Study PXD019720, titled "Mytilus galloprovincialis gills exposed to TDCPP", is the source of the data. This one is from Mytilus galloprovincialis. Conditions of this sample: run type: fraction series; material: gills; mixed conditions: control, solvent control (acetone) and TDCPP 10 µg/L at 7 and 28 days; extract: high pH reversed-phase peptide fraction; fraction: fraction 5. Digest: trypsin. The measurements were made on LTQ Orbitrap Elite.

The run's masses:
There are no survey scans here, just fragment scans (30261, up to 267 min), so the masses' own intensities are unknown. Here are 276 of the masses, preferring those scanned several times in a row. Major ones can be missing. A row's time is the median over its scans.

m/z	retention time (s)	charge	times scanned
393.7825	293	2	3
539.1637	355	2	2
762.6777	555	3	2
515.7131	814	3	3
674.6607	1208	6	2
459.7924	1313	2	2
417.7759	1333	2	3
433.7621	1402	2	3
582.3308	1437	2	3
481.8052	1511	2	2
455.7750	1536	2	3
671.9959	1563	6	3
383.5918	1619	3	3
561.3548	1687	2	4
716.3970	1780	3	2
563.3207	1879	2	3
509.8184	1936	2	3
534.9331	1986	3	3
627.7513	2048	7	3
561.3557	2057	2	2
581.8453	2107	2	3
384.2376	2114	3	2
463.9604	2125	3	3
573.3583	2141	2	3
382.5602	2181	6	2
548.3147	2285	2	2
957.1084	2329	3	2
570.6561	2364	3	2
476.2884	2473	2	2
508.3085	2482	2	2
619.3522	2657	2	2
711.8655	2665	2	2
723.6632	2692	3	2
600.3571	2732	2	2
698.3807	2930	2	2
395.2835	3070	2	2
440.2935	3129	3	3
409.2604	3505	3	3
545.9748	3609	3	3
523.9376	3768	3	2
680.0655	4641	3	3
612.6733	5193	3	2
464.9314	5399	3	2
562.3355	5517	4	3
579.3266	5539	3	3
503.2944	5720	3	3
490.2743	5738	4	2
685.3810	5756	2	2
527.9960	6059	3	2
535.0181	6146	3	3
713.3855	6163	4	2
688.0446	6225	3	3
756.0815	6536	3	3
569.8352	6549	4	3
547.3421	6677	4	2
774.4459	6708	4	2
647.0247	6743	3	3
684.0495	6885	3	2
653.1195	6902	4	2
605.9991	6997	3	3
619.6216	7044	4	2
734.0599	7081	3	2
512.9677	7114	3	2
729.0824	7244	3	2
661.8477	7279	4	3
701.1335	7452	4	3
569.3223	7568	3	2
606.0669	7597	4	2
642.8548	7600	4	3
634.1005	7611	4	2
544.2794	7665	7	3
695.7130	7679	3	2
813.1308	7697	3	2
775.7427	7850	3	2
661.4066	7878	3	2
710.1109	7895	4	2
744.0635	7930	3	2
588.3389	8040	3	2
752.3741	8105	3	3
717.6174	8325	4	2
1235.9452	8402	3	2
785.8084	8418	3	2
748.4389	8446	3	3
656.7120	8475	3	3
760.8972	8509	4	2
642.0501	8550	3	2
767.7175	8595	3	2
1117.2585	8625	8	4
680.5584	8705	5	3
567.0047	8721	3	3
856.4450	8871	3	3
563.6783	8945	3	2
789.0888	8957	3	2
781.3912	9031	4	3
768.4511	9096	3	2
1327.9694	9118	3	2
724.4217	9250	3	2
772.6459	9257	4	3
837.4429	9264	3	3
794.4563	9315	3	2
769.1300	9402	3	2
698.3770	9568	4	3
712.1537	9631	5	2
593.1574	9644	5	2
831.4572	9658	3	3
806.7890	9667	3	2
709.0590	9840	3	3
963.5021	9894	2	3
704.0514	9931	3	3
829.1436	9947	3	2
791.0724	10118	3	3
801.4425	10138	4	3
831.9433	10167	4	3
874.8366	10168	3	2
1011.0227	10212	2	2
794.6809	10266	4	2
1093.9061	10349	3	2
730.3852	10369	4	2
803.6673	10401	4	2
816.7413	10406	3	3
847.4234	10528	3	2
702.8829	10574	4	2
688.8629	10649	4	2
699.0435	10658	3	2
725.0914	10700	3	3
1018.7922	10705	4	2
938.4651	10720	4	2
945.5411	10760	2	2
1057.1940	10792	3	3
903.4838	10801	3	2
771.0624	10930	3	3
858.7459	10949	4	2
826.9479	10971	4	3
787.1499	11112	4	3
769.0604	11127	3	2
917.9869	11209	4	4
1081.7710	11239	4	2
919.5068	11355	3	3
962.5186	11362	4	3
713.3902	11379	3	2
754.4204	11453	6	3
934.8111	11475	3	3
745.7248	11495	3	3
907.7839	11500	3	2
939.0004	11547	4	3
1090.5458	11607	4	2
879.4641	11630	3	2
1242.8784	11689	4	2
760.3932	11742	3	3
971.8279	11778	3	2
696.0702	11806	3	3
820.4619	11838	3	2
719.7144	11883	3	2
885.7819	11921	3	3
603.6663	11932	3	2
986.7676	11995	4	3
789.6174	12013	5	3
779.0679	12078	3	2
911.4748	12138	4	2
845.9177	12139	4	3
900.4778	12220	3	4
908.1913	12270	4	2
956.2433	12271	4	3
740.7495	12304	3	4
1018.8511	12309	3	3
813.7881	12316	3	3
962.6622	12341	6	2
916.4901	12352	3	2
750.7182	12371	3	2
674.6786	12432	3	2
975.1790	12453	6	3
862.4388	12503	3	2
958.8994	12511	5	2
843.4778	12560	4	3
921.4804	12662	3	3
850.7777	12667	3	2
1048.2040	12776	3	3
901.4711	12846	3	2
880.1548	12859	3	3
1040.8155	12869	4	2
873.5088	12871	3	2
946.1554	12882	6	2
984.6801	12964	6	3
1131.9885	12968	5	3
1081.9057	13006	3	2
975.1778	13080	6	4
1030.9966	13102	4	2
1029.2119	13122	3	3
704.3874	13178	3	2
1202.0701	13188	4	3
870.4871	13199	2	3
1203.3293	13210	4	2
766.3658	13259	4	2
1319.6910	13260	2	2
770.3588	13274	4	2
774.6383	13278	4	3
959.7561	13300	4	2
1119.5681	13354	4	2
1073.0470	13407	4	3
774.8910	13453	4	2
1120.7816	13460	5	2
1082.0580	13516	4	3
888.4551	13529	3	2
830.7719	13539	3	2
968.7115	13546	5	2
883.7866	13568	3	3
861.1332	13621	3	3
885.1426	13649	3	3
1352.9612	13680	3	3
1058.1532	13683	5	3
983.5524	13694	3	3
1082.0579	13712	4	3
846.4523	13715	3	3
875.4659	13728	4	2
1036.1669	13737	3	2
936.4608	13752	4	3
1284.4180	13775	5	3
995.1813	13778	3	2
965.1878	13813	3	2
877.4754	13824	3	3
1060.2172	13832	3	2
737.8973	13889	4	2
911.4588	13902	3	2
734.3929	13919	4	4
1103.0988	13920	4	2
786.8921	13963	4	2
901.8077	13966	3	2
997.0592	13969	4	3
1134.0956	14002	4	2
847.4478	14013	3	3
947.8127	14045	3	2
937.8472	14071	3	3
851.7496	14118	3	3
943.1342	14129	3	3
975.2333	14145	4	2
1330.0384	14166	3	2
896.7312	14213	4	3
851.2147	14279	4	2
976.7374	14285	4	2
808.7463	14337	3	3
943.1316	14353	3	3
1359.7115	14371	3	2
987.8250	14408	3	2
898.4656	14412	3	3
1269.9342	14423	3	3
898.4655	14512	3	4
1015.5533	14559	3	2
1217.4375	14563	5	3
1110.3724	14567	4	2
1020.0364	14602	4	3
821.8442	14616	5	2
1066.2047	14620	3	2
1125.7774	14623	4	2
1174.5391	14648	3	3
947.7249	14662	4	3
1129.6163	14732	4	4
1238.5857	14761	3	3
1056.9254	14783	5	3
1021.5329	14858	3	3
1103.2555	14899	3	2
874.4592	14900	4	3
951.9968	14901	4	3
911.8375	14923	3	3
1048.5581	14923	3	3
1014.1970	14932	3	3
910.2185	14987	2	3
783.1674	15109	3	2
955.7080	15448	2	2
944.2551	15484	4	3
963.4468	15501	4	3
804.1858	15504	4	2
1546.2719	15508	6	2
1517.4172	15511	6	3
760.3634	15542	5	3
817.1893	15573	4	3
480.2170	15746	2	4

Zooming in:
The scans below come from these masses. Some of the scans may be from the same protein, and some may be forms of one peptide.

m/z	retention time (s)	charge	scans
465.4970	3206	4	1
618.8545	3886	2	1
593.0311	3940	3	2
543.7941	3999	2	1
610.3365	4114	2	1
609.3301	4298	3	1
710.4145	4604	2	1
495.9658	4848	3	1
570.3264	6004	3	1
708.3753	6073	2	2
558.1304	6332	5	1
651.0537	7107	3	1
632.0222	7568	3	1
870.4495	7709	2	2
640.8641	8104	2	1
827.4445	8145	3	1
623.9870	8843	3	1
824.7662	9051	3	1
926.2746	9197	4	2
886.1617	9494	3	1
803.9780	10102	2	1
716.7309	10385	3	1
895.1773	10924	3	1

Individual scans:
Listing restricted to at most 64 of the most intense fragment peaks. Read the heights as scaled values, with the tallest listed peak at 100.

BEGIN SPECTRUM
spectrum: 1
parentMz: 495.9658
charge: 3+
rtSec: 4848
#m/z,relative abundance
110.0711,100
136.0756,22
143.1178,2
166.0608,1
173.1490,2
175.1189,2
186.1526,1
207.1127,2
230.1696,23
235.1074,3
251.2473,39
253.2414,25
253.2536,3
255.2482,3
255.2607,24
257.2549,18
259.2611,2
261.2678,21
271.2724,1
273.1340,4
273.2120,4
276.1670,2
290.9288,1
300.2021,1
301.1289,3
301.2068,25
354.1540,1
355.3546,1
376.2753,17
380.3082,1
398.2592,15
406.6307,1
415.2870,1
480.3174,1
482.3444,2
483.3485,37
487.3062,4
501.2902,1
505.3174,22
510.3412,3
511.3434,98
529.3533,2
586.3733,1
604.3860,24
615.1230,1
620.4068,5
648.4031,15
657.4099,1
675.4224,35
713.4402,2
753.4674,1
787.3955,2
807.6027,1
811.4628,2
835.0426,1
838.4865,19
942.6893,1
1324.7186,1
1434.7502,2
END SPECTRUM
Ion assignments:
mz,ion
110.0711,imm(H)
136.0756,imm(Y)
207.1127,int. YA-CO
230.1696,cleaved tag
235.1074,int. YA
273.1340,int. HY-CO
273.2120,a1+
301.1289,int. HY
301.2068,b1+
376.2753,y1+
398.2592,b2+
483.3485,a3+
487.3062,y2-H2O+
505.3174,y2+
511.3434,b3+
586.3733,y3-H2O+
604.3860,y3+
620.4068,a4+
648.4031,b4+
657.4099,y4-H2O+
675.4224,y4+
811.4628,b5+
838.4865,y5+
Peptide call: (+229.16)-APIHYAVEK(+229.16) (99%)

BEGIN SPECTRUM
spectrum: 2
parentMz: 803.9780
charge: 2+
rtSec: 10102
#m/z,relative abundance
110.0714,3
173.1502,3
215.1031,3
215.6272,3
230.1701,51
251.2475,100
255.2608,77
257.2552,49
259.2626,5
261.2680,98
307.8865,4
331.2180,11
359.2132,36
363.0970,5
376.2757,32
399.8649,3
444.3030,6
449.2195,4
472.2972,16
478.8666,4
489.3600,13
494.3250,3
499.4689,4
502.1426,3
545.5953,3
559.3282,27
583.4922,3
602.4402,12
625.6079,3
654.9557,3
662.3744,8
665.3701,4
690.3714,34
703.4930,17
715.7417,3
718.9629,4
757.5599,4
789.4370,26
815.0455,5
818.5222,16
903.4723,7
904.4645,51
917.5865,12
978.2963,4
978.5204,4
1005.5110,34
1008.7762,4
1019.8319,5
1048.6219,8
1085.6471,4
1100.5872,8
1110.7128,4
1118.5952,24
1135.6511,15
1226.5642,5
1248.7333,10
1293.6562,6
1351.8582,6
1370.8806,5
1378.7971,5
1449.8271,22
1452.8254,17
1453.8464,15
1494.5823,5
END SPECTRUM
Ion assignments:
mz,ion
215.1031,int. VD
230.1701,cleaved tag
331.2180,a1+
359.2132,b1+
376.2757,y1+
444.3030,a2+
472.2972,b2+
489.3600,y2+
559.3282,b3+
602.4402,y3+
662.3744,a4+
690.3714,b4+
703.4930,y4+
789.4370,b5+
818.5222,y5+
904.4645,b6+
917.5865,y6+
1005.5110,b7+
1048.6219,y7+
1100.5872,b8-H2O+
1118.5952,b8+
1135.6511,y8+
1248.7333,y9+
Peptide call: (+229.16)-EISMVDTLLK(+229.16) (99%)

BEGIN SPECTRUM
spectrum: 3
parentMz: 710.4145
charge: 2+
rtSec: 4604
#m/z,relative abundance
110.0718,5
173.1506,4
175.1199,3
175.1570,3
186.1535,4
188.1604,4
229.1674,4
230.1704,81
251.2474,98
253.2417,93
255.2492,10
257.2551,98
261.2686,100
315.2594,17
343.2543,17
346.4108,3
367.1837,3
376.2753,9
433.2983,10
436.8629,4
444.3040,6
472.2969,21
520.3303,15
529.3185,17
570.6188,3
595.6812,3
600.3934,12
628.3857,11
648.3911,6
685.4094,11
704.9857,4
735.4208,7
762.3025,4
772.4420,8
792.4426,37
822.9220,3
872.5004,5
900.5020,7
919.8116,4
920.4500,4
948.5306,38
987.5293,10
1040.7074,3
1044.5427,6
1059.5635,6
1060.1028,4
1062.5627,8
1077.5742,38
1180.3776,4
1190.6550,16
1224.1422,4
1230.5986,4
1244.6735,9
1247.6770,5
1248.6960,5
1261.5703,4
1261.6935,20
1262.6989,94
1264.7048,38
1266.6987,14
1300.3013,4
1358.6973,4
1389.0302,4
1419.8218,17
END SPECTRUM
Ion assignments:
mz,ion
230.1704,cleaved tag
315.2594,a1+
343.2543,b1+
376.2753,y1+
433.2983,y2+
444.3040,a2+
472.2969,b2+
520.3303,y3+
529.3185,b3+
600.3934,a4+
628.3857,b4+
648.3911,y4+
685.4094,b5+
735.4208,y5+
772.4420,b6+
792.4426,y6+
872.5004,a7+
900.5020,b7+
948.5306,y8+
987.5293,b8+
1044.5427,b9+
1059.5635,y9-H2O+
1077.5742,y9+
1419.8218,precursor+
Peptide call: (+229.16)-IEGVGSQSGK(+229.16) (99%)

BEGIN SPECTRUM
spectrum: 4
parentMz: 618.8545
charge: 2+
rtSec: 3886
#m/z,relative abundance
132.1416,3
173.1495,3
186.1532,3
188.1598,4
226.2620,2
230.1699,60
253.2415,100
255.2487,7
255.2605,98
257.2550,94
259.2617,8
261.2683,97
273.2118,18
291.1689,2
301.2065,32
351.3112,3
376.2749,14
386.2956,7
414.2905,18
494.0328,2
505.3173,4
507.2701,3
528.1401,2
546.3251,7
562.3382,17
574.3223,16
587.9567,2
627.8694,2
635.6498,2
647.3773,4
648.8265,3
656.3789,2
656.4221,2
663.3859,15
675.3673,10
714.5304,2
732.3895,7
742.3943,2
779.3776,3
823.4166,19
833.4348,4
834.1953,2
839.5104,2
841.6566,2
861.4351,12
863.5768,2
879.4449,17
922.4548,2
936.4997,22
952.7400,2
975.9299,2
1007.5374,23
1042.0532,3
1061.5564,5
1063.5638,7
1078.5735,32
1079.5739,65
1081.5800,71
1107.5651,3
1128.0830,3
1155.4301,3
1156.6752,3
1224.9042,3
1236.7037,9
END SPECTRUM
Ion assignments:
mz,ion
230.1699,cleaved tag
273.2118,a1+
301.2065,b1+
376.2749,y1+
386.2956,a2+
414.2905,b2+
505.3173,y2+
546.3251,a3+
562.3382,y3+
574.3223,b3+
647.3773,a4+
663.3859,y4+
675.3673,b4+
732.3895,b5+
823.4166,y5+
833.4348,a6+
861.4351,b6+
936.4997,y6+
1236.7037,precursor+
Peptide call: (+229.16)-ALC(+57.02)TGEK(+229.16) (99%)

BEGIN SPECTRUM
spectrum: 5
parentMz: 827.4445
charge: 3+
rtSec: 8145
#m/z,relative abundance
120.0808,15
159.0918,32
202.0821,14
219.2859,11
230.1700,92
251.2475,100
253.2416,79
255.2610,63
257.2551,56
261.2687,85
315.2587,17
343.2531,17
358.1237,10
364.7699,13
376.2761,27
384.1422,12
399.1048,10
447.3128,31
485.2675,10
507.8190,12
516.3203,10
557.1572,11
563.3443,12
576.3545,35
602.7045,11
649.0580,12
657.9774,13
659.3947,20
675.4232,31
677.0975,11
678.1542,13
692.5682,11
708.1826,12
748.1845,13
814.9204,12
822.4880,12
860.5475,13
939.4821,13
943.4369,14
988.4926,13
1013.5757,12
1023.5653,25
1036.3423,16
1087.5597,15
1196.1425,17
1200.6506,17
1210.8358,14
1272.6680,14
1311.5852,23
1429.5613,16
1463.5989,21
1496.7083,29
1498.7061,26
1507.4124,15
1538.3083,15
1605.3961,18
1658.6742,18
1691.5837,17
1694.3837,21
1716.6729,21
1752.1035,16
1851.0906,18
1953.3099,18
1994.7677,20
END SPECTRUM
Ion assignments:
mz,ion
120.0808,imm(F)
159.0918,imm(W)
230.1700,cleaved tag
376.2761,y1+
447.3128,y2+
576.3545,y3+
659.3947,b4+
675.4232,y4+
822.4880,y5+
1023.5653,y7+
1087.5597,b8+
1200.6506,b9+
Peptide call: VSDK(+229.16)GQENLAWNSFVEAK(+229.16) (99%)

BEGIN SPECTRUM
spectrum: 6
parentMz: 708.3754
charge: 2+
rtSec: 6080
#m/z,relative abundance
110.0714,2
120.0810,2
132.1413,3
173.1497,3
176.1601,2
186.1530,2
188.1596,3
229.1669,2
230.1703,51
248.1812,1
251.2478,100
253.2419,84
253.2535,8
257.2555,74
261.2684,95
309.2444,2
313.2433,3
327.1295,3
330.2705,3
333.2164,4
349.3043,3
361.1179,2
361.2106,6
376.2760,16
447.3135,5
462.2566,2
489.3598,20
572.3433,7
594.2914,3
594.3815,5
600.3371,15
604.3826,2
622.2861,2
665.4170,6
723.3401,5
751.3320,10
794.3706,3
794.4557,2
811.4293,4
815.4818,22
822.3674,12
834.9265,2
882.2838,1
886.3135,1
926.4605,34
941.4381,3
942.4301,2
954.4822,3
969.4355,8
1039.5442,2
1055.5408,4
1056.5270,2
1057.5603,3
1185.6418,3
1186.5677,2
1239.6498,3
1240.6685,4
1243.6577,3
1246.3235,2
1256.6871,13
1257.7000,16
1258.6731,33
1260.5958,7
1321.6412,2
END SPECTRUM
Ion assignments:
mz,ion
120.0810,imm(F)
230.1703,cleaved tag
333.2164,y4++
361.2106,b1+
376.2760,y1+
447.3135,y2+
462.2566,b2+
594.2914,a3+
594.3815,y3+
622.2861,b3+
665.4170,y4+
723.3401,a4+
751.3320,b4+
794.3706,a5+
794.4557,y5+
822.3674,b5+
941.4381,a6+
954.4822,y6+
969.4355,b6+
1055.5408,y7+
Peptide call: (+229.16)-MTC(+57.02)EAFAK(+229.16) (90%)

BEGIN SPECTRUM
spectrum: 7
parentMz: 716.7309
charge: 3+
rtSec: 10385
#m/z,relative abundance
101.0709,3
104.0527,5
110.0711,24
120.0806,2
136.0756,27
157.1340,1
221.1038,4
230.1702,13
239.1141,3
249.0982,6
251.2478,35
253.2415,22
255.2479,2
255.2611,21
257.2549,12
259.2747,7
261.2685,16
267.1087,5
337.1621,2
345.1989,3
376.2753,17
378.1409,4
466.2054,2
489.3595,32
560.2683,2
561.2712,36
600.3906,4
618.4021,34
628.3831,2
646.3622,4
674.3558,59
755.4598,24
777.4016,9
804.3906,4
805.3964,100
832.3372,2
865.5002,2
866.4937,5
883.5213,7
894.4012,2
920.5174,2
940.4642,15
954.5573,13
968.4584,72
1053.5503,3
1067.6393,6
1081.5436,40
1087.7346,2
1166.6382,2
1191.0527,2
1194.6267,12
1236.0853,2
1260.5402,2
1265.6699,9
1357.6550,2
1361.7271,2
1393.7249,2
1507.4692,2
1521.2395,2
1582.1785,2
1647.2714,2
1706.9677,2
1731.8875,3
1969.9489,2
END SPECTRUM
Ion assignments:
mz,ion
101.0709,imm(Q)
104.0527,imm(M)
110.0711,imm(H)
136.0756,imm(Y)
230.1702,cleaved tag
239.1141,int. HE-CO
249.0982,int. HE-H2O
267.1087,int. HE
337.1621,int. AQH
345.1989,b1+
376.2753,y1+
466.2054,int. AQHE
489.3595,y2+
561.2712,b3+
600.3906,y3-H2O+
618.4021,y3+
646.3622,a4+
674.3558,b4+
755.4598,y4+
777.4016,a5+
805.3964,b5+
866.4937,y5-NH3+
883.5213,y5+
940.4642,a6+
954.5573,y6+
968.4584,b6+
1053.5503,a7+
1067.6393,y7+
1081.5436,b7+
1166.6382,a8+
1194.6267,b8+
1265.6699,b9+
1393.7249,b10+
Peptide call: (+229.16)-DTDLMYLLAQHELK(+229.16) (99%)

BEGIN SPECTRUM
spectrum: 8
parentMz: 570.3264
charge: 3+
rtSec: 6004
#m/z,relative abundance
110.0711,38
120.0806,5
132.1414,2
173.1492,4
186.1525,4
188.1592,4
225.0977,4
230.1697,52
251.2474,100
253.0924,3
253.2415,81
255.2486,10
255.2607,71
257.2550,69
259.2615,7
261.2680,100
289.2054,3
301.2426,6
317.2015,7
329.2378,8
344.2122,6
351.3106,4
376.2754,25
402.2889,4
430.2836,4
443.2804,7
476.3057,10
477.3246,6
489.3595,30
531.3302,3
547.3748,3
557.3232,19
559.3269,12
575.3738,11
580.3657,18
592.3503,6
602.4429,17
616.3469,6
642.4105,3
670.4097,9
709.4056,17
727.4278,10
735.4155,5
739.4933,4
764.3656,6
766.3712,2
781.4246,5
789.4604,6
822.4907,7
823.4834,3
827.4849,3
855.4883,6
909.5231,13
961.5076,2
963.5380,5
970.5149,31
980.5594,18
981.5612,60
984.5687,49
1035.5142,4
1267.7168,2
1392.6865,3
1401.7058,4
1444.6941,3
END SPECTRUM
Ion assignments:
mz,ion
120.0806,imm(F)
230.1697,cleaved tag
301.2426,a1+
329.2378,b1+
376.2754,y1+
476.3057,b2+
477.3246,y2+
547.3748,a3+
575.3738,b3+
592.3503,y3+
789.4604,b5+
961.5076,b7+
1035.5142,y7+
Peptide call: (+229.16)-VFVVN(+0.98)GDRDTK(+229.16) (90%)

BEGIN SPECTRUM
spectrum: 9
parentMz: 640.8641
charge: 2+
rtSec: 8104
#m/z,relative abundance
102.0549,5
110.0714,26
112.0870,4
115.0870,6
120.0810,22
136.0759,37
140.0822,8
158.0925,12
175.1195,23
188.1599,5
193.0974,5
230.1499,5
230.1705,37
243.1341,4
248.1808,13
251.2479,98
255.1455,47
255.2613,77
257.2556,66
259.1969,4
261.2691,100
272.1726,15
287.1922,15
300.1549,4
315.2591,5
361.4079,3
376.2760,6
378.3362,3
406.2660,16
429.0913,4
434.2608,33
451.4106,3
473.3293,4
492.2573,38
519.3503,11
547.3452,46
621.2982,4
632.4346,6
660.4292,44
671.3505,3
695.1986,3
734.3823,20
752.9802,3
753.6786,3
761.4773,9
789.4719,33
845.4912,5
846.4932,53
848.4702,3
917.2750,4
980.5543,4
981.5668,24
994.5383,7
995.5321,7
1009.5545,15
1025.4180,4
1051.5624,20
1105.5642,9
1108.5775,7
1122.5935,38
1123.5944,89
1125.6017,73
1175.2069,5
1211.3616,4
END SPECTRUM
Ion assignments:
mz,ion
102.0549,imm(E)
112.0870,imm(R-NH3)
120.0810,imm(F)
136.0759,imm(Y)
158.0925,y1-NH3+
175.1195,y1+
230.1705,cleaved tag
255.1455,y2-NH3+
259.1969,a1+
272.1726,y2+
287.1922,b1+
300.1549,int. LEG
406.2660,a2+
434.2608,b2+
492.2573,y4+
519.3503,a3+
547.3452,b3+
621.2982,y5+
632.4346,a4+
660.4292,b4+
734.3823,y6+
761.4773,a5+
789.4719,b5+
846.4932,b6+
981.5668,a7+
994.5383,y8+
1009.5545,b7+
Peptide call: (+229.16)-GFILEGYPR (99%)

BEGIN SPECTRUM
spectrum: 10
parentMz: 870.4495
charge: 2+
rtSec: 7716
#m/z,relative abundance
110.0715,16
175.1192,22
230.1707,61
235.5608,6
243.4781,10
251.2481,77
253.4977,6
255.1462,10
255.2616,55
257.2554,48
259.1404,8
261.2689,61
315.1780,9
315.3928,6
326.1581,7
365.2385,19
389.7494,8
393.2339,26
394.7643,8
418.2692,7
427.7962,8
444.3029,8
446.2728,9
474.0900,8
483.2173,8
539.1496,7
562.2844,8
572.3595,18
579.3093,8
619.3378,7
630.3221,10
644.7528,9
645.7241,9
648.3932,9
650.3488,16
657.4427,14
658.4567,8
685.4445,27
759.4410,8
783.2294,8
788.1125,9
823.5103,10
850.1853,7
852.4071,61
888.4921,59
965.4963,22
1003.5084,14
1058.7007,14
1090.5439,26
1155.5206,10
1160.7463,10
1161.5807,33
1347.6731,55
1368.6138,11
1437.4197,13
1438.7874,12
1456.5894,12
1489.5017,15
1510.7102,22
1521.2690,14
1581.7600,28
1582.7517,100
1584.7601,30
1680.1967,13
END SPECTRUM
Ion assignments:
mz,ion
175.1192,y1+
230.1707,cleaved tag
259.1404,y2-NH3+
315.1780,y6-H2O++
365.2385,a1+
393.2339,b1+
446.2728,y4+
579.3093,b2+
630.3221,y6-NH3+
650.3488,b3+
852.4071,b5+
888.4921,y8+
965.4963,b6+
1003.5084,y9+
1090.5439,y10+
1161.5807,y11+
1347.6731,y12+
Peptide call: (+229.16)-YWASDLQNSVATR (99%)

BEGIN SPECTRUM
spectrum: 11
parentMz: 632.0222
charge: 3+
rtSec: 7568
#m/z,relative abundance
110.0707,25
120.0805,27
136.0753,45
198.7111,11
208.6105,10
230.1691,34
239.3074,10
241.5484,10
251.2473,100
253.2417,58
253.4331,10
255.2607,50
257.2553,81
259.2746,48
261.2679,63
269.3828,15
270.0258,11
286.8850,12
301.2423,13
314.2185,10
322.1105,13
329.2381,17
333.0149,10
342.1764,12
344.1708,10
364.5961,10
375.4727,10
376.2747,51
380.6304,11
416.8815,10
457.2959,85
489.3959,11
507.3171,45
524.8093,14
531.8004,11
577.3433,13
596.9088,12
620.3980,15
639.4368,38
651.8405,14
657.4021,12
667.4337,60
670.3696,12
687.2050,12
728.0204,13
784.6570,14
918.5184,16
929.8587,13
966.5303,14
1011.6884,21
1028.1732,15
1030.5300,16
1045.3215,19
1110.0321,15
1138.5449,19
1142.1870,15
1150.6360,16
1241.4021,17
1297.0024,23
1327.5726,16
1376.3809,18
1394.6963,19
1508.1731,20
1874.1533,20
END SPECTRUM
Ion assignments:
mz,ion
136.0753,imm(Y)
230.1691,cleaved tag
301.2423,a1+
329.2381,b1+
376.2747,y1+
457.2959,b2+
507.3171,y2+
620.3980,y3+
639.4368,a4+
667.4337,b4+
Peptide call: (+229.16)-VQPIYGGSNEIMK(+229.16) (99%)

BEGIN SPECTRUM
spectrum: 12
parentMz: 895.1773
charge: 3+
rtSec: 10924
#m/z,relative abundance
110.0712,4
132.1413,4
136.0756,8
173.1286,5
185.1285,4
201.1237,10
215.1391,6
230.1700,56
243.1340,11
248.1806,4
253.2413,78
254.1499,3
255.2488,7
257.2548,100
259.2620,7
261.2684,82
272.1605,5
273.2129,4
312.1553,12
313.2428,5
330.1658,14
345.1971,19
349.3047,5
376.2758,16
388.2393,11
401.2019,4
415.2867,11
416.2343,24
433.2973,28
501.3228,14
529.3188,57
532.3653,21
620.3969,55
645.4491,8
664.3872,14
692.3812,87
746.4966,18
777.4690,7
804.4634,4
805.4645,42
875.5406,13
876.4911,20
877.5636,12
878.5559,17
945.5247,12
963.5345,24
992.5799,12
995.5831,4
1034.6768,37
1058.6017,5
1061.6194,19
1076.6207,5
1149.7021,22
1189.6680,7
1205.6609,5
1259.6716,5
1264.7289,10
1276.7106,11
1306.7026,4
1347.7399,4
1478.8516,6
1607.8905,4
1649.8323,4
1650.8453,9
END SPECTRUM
Ion assignments:
mz,ion
136.0756,imm(Y)
173.1286,int. SL-CO
185.1285,int. AL
201.1237,int. SL
215.1391,int. TL
230.1700,cleaved tag
243.1340,int. LE
254.1499,int. IAS-H2O
272.1605,int. IAS
312.1553,int. SLE-H2O
330.1658,int. SLE
345.1971,b1+
376.2758,y1+
388.2393,a2+
401.2019,int. ASLE
415.2867,int. GK(+229.16)
416.2343,b2+
501.3228,a3+
529.3188,b3+
620.3969,y3+
664.3872,a4+
692.3812,b4+
777.4690,a5+
804.4634,y10++
805.4645,b5+
945.5247,b7-H2O+
963.5345,b7+
1034.6768,y5+
1058.6017,b8-H2O+
1076.6207,b8+
1149.7021,y6+
1205.6609,b9+
1264.7289,y7+
1306.7026,b10+
1478.8516,y9+
1607.8905,y10+
1649.8323,b13+
Peptide call: (+229.16)-DALYIASLETLDN(+0.98)GK(+229.16)PFK(+229.16) (99%)

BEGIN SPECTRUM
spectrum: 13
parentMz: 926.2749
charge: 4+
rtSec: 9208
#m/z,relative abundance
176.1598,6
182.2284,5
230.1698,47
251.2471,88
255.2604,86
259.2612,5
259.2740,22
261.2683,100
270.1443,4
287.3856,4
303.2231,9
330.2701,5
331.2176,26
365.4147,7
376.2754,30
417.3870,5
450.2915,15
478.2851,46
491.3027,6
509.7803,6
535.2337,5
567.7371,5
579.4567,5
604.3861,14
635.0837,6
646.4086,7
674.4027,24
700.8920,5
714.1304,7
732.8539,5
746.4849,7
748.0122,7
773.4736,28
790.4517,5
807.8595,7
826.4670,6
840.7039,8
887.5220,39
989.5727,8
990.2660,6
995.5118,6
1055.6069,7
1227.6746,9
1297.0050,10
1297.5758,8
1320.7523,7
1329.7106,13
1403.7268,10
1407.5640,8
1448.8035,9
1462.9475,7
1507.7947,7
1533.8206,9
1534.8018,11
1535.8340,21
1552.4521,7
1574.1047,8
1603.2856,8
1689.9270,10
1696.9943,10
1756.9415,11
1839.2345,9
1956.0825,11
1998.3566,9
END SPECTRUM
Ion assignments:
mz,ion
230.1698,cleaved tag
270.1443,int. PAT
303.2231,a1+
331.2176,b1+
376.2754,y1+
450.2915,a2+
478.2851,b2+
491.3027,y2+
604.3861,y3+
646.4086,a4+
674.4027,b4+
773.4736,b5+
790.4517,y5+
887.5220,b6+
1055.6069,b8+
1448.8035,y9+
1689.9270,y11+
Peptide call: (+229.16)-TFPVVNPATGDK(+229.16)IVDIQEGDK(+229.16)ADIDK(+229.16) (90%)

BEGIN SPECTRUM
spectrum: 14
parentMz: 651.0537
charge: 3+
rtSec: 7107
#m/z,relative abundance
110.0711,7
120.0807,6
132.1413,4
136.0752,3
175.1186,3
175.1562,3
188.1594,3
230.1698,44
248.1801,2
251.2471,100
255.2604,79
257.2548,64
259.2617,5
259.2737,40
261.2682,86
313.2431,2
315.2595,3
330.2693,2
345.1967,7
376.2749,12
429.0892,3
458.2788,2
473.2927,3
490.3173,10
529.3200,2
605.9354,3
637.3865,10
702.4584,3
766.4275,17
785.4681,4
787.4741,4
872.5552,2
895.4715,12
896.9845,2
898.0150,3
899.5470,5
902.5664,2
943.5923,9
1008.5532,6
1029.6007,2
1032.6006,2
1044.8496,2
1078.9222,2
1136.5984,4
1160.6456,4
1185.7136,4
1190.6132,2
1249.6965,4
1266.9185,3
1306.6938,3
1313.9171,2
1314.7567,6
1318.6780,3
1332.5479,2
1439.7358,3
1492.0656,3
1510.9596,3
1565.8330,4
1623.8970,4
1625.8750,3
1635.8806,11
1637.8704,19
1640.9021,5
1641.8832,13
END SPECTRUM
Ion assignments:
mz,ion
120.0807,imm(F)
230.1698,cleaved tag
345.1967,b1+
376.2749,y1+
473.2927,y2-NH3+
490.3173,y2+
637.3865,y3+
702.4584,b2+
766.4275,y4+
895.4715,y5+
943.5923,b4+
1008.5532,y6+
1136.5984,y7+
1185.7136,b6+
1249.6965,y8+
1314.7567,b7+
Peptide call: (+229.16)-DK(+229.16)LQLEEFNK(+229.16) (99%)

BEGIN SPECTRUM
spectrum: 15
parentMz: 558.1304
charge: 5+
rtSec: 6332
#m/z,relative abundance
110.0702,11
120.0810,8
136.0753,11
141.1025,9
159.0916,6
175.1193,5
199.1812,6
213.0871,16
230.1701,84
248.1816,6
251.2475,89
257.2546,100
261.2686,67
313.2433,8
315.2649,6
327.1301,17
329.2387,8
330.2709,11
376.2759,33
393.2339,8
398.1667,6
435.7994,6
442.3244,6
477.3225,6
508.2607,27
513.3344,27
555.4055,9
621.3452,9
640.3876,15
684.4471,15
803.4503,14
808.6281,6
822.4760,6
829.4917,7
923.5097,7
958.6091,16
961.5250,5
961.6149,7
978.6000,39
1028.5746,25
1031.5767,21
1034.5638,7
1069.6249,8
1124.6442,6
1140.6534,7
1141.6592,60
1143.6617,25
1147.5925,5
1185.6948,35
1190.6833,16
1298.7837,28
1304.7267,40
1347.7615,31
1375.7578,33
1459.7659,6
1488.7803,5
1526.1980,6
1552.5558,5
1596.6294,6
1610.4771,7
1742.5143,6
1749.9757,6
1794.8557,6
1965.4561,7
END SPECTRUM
Ion assignments:
mz,ion
110.0702,imm(H)
136.0753,imm(Y)
230.1701,cleaved tag
327.1301,int. PDN
376.2759,y1+
393.2339,b1+
398.1667,int. PDNA
435.7994,y3++
508.2607,b2+
513.3344,y2+
621.3452,b3+
978.6000,b4+
1185.6948,y6+
1190.6833,b6+
1298.7837,y7+
1304.7267,b7+
1347.7615,a8+
1375.7578,b8+
Peptide call: (+229.16)-YDLK(+229.16)PDNAILAEDK(+229.16)HK(+229.16) (99%)

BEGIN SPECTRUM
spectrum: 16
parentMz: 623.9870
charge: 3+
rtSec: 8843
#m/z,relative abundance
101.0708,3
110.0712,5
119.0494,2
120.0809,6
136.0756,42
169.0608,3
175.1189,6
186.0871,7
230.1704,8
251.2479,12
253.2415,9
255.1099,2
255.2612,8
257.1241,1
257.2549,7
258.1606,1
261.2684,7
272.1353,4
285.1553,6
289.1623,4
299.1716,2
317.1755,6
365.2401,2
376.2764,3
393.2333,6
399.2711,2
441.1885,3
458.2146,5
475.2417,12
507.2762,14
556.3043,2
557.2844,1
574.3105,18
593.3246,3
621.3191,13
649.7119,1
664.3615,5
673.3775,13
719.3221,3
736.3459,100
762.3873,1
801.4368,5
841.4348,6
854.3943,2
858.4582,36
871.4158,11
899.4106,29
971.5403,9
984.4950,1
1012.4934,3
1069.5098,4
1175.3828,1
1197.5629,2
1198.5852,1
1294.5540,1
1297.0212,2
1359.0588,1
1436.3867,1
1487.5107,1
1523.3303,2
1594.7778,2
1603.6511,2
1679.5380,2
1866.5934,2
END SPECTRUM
Ion assignments:
mz,ion
101.0708,imm(Q)
136.0756,imm(Y)
175.1189,y1+
186.0871,int. GQ
230.1704,cleaved tag
272.1353,y2-NH3+
285.1553,int. GQV
289.1623,y2+
299.1716,int. LGQ
365.2401,a1+
393.2333,b1+
458.2146,y3-NH3+
475.2417,y3+
507.2762,b2+
557.2844,y4-NH3+
574.3105,y4+
593.3246,a3+
621.3191,b3+
673.3775,y5+
719.3221,b4-NH3+
736.3459,b4+
801.4368,y6+
841.4348,y7-NH3+
858.4582,y7+
871.4158,a5+
899.4106,b5+
971.5403,y8+
984.4950,a6+
1012.4934,b6+
1069.5098,b7+
1197.5629,b8+
Peptide call: (+229.16)-YNNDYLGQVVWNR (99%)

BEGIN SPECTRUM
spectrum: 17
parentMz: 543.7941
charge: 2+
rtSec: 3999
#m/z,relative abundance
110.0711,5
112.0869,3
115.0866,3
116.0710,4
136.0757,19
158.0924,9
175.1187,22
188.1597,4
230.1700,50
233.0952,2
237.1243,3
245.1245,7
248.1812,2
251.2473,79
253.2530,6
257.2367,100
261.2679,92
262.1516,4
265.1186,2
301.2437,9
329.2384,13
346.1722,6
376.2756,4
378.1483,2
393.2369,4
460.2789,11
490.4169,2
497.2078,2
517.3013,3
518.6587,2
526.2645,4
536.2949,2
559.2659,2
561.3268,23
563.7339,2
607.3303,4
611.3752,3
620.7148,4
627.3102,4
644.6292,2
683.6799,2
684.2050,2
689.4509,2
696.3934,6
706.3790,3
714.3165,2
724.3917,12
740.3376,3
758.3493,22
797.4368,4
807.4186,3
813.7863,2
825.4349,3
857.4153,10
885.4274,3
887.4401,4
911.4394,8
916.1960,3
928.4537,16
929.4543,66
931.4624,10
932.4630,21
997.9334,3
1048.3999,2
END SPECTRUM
Ion assignments:
mz,ion
112.0869,imm(R-NH3)
136.0757,imm(Y)
158.0924,y1-NH3+
175.1187,y1+
230.1700,cleaved tag
245.1245,y2-NH3+
262.1516,y2+
301.2437,a1+
329.2384,b1+
346.1722,y3-NH3+
460.2789,b2+
497.2078,int. MTYT
526.2645,y4+
561.3268,b3+
627.3102,y5+
696.3934,a4+
706.3790,b4-H2O+
724.3917,b4+
740.3376,y6-H2O+
758.3493,y6+
825.4349,b5+
Peptide call: (+229.16)-VMTYTSR (99%)

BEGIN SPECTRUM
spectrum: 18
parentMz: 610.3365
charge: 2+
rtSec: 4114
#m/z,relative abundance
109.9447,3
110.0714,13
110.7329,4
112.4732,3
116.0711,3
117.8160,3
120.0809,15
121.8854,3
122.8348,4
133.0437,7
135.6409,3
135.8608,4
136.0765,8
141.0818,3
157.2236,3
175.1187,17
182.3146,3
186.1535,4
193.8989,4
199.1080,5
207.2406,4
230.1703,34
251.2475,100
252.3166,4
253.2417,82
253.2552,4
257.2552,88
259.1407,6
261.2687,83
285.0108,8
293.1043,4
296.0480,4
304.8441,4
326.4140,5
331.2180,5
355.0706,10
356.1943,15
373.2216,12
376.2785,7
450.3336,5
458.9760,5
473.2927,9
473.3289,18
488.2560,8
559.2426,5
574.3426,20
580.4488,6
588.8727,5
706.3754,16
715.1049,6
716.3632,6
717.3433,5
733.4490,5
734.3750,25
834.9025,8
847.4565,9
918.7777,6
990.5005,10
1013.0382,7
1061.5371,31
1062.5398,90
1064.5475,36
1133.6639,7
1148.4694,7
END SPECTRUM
Ion assignments:
mz,ion
133.0437,imm(C(cam))
175.1187,y1+
230.1703,cleaved tag
259.1407,y2-NH3+
356.1943,y3-NH3+
373.2216,y3+
473.2927,b3+
574.3426,b4+
706.3754,a5+
716.3632,b5-H2O+
734.3750,b5+
847.4565,b6+
Peptide call: (+229.16)-GSVTC(+57.02)IPTR (70%)

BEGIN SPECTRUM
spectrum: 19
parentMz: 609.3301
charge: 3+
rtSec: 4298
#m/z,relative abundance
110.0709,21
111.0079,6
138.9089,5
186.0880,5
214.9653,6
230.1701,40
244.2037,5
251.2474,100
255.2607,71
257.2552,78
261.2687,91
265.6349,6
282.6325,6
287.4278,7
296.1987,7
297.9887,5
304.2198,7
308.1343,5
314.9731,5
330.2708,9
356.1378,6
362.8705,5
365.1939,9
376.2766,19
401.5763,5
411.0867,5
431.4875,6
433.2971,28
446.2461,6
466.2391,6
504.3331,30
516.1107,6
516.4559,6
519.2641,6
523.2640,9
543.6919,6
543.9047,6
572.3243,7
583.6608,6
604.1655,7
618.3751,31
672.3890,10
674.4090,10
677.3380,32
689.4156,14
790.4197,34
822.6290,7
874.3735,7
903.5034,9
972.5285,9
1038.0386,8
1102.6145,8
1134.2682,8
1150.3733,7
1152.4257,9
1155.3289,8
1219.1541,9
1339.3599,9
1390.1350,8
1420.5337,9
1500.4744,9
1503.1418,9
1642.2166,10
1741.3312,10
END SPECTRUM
Ion assignments:
mz,ion
110.0709,imm(H)
230.1701,cleaved tag
365.1939,b3+
376.2766,y1+
433.2971,y2+
466.2391,b4+
504.3331,y3+
523.2640,b5+
618.3751,y4+
672.3890,y5-NH3+
677.3380,b7+
689.4156,y5+
790.4197,b8+
903.5034,b9+
972.5285,b10-H2O+
Peptide call: LNHTGPGILSM(+15.99)ANAGK(+229.16) (99%)

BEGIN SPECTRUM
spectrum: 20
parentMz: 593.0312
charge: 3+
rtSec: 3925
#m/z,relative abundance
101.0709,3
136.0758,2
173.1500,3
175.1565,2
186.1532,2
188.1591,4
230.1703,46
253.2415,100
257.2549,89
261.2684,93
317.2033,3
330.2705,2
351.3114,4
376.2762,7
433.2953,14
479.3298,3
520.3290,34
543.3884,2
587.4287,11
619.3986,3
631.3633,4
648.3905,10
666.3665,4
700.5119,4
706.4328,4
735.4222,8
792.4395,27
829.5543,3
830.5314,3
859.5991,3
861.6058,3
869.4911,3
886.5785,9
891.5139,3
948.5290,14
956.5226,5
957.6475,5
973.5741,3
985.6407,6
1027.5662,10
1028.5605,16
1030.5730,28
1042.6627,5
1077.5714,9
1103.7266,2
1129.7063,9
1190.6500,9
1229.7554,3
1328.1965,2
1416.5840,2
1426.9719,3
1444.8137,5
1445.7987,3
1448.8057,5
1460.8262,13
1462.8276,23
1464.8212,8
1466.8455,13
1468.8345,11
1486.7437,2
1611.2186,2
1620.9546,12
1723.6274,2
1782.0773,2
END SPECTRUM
Compared with scan 3, this peptide measures about 357.26 Da heavier. Recurring here: scan 3's y1+, y2+, y3+, y4+, y5+, y6+, y8+ and y9+. Moved by the same mass: scan 3's b1+ to 700.5119 (b2+ here), b2+ to 829.5543 (b3+ here), b3+ to 886.5785 (b4+ here), b4+ to 985.6407 (b5+ here), b5+ to 1042.6627 (b6+ here).
Ion assignments:
mz,ion
101.0709,imm(Q)
230.1703,cleaved tag
376.2762,y1+
433.2953,y2+
520.3290,y3+
587.4287,b1+
631.3633,y4-NH3+
648.3905,y4+
700.5119,b2+
735.4222,y5+
792.4395,y6+
829.5543,b3+
886.5785,b4+
891.5139,y7+
948.5290,y8+
957.6475,a5+
985.6407,b5+
1042.6627,b6+
1077.5714,y9+
1129.7063,b7+
1190.6500,y10+
Peptide call: (+229.16)-K(+229.16)IEGVGSQSGK(+229.16) (99%)

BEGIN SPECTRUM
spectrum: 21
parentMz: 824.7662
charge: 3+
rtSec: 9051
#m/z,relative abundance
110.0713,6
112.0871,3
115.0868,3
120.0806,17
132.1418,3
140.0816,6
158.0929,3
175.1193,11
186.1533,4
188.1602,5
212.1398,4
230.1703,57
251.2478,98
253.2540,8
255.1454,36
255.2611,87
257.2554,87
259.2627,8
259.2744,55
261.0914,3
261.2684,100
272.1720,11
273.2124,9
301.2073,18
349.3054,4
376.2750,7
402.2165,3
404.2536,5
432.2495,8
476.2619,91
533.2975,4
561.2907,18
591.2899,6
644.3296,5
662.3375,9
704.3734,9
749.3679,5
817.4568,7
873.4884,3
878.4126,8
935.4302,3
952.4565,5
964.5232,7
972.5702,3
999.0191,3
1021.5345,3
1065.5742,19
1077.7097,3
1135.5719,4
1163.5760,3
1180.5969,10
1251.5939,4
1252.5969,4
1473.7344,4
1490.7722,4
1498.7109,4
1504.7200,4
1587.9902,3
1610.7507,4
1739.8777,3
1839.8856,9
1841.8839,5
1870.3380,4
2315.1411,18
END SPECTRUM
Ion assignments:
mz,ion
112.0871,imm(R-NH3)
120.0806,imm(F)
158.0929,y1-NH3+
175.1193,y1+
230.1703,cleaved tag
255.1454,y2-NH3+
272.1720,y2+
273.2124,a1+
301.2073,b1+
402.2165,y3-NH3+
404.2536,a2+
432.2495,b2+
476.2619,y4+
561.2907,b3+
591.2899,y5+
644.3296,b4-H2O+
662.3375,b4+
704.3734,y6+
749.3679,b5+
817.4568,y7+
878.4126,b6+
935.4302,b7+
964.5232,y8+
999.0191,b14++
1065.5742,y9+
1163.5760,y10-NH3+
1180.5969,y10+
Peptide call: (+229.16)-AMETSEGK(+229.16)DTFLIDGFPR (99%)

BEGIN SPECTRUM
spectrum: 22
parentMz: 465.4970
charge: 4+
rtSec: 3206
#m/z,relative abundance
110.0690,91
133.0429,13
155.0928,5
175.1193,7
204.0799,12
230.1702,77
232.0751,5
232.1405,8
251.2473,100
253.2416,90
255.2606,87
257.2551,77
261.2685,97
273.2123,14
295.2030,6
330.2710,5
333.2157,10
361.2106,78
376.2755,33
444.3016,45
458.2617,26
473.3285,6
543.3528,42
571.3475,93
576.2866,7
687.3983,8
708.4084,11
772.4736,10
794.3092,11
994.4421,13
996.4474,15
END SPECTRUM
Ion assignments:
mz,ion
110.0690,imm(H)
133.0429,imm(C(cam))
230.1702,cleaved tag
295.2030,y3++
333.2157,a1+
361.2106,b1+
376.2755,y1+
458.2617,b2+
543.3528,a3+
571.3475,b3+
576.2866,y8++
687.3983,y4-NH3+
708.4084,b4+
Peptide call: (+229.16)-MPLHC(+57.02)ASEDGRK(+229.16) (99%)

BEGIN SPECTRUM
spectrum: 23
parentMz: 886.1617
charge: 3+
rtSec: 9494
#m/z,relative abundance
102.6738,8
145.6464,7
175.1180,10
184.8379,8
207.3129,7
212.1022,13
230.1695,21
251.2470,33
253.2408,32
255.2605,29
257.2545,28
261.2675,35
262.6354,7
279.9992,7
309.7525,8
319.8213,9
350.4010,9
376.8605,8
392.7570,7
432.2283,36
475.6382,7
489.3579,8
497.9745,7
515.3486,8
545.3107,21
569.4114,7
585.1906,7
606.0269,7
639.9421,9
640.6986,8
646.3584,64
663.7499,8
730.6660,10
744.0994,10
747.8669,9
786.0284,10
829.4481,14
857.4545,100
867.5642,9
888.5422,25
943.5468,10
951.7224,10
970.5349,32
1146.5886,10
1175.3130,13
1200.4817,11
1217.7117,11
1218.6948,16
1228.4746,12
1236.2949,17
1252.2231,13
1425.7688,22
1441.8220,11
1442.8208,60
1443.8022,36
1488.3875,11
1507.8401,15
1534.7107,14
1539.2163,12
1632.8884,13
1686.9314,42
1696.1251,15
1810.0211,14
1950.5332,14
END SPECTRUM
Ion assignments:
mz,ion
175.1180,y1+
230.1695,cleaved tag
432.2283,b2+
515.3486,y2-NH3+
545.3107,b3+
646.3584,b4+
857.4545,b6+
888.5422,y5+
970.5349,b7+
1217.7117,y8+
1442.8208,y10+
1686.9314,y12+
Peptide call: (+229.16)-SDITPNIPFPQTLDENLK(+229.16)R (99%)

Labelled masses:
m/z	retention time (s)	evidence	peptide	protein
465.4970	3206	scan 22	(+229.16)-MPLHC(+57.02)ASEDGRK(+229.16)	Uncharacterized protein (A0A8B6FD06)
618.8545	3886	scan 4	(+229.16)-ALC(+57.02)TGEK(+229.16)	Peptidyl-prolyl cis-trans isomerase (A0A8B6BIH5)
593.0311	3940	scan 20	(+229.16)-K(+229.16)IEGVGSQSGK(+229.16)	Peptidyl-prolyl cis-trans isomerase (A0A8B6BIH5)
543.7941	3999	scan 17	(+229.16)-VMTYTSR	Omega-crystallin (A0A8B6GKQ4)
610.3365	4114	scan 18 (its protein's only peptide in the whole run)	(+229.16)-GSVTC(+57.02)IPTR (uncertain)	Kielin/chordin-like protein (A0A8B6FV41), if the peptide is right (rests on one peptide)
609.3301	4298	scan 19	LNHTGPGILSM(+15.99)ANAGK(+229.16)	Peptidyl-prolyl cis-trans isomerase (A0A8B6BIH5)
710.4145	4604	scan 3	(+229.16)-IEGVGSQSGK(+229.16)	Peptidyl-prolyl cis-trans isomerase (A0A8B6BIH5)
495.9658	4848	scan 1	(+229.16)-APIHYAVEK(+229.16)	Uncharacterized protein (A0A8B6FD06)
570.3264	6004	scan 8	(+229.16)-VFVVN(+0.98)GDRDTK(+229.16)	adenylate kinase (A0A8B6BEU5)
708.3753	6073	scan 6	(+229.16)-MTC(+57.02)EAFAK(+229.16)	Uncharacterized protein (A0A8B6FD06)
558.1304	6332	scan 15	(+229.16)-YDLK(+229.16)PDNAILAEDK(+229.16)HK(+229.16)	Adenosine kinase (A0A8B6EPD4)
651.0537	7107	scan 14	(+229.16)-DK(+229.16)LQLEEFNK(+229.16)	adenylate kinase (A0A8B6BEU5)
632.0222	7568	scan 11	(+229.16)-VQPIYGGSNEIMK(+229.16)	Long-chain-acyl-CoA dehydrogenase (A0A8B6FHR5)
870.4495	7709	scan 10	(+229.16)-YWASDLQNSVATR	Long-chain-acyl-CoA dehydrogenase (A0A8B6FHR5)
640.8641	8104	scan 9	(+229.16)-GFILEGYPR	adenylate kinase (A0A8B6BEU5)
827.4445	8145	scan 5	VSDK(+229.16)GQENLAWNSFVEAK(+229.16)	adenylate kinase (A0A8B6BEU5)
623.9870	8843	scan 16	(+229.16)-YNNDYLGQVVWNR	Uncharacterized protein (A0A8B6FD06)
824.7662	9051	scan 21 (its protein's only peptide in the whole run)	(+229.16)-AMETSEGK(+229.16)DTFLIDGFPR	UMP-CMP kinase (A0A8B6DMU9) (rests on one peptide)
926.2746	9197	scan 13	(+229.16)-TFPVVNPATGDK(+229.16)IVDIQEGDK(+229.16)ADIDK(+229.16)	Omega-crystallin (A0A8B6GKQ4)
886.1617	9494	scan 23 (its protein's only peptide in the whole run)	(+229.16)-SDITPNIPFPQTLDENLK(+229.16)R	C1q domain-containing protein (A0A8B6HHS6) (rests on one peptide)
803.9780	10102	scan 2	(+229.16)-EISMVDTLLK(+229.16)	Uncharacterized protein (A0A8B6FD06)
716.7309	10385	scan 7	(+229.16)-DTDLMYLLAQHELK(+229.16)	Uncharacterized protein (A0A8B6FD06)
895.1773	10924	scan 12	(+229.16)-DALYIASLETLDN(+0.98)GK(+229.16)PFK(+229.16)	Omega-crystallin (A0A8B6GKQ4)

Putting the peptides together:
- Scans 1, 2, 6, 7, 16 and 22: 6 peptides of Uncharacterized protein (MGAL_10B005399, A0A8B6FD06). These scans cover residues 235-246, 268-276, 410-419, 443-456, 474-486 and 521-528 of its 596 residues.
- Scans 3, 4, 19 and 20: 4 peptides of Peptidyl-prolyl cis-trans isomerase (MGAL_10B026660, A0A8B6BIH5). These scans cover residues 52-58, 104-119 and 155-165 of its 178 residues.
- Scans 5, 8, 9 and 14: 4 peptides of adenylate kinase (MGAL_10B065799, A0A8B6BEU5). These scans cover residues 45-62, 271-279, 352-362 and 540-549 of its 1080 residues.
- Scans 10 and 11: 2 peptides of Long-chain-acyl-CoA dehydrogenase (MGAL_10B011038, A0A8B6FHR5). These scans cover residues 436-448 and 473-485 of its 495 residues.
- Scans 12, 13 and 17: 3 peptides of Omega-crystallin (MGAL_10B023521, A0A8B6GKQ4). These scans cover residues 31-56, 93-110 and 434-440 of its 540 residues.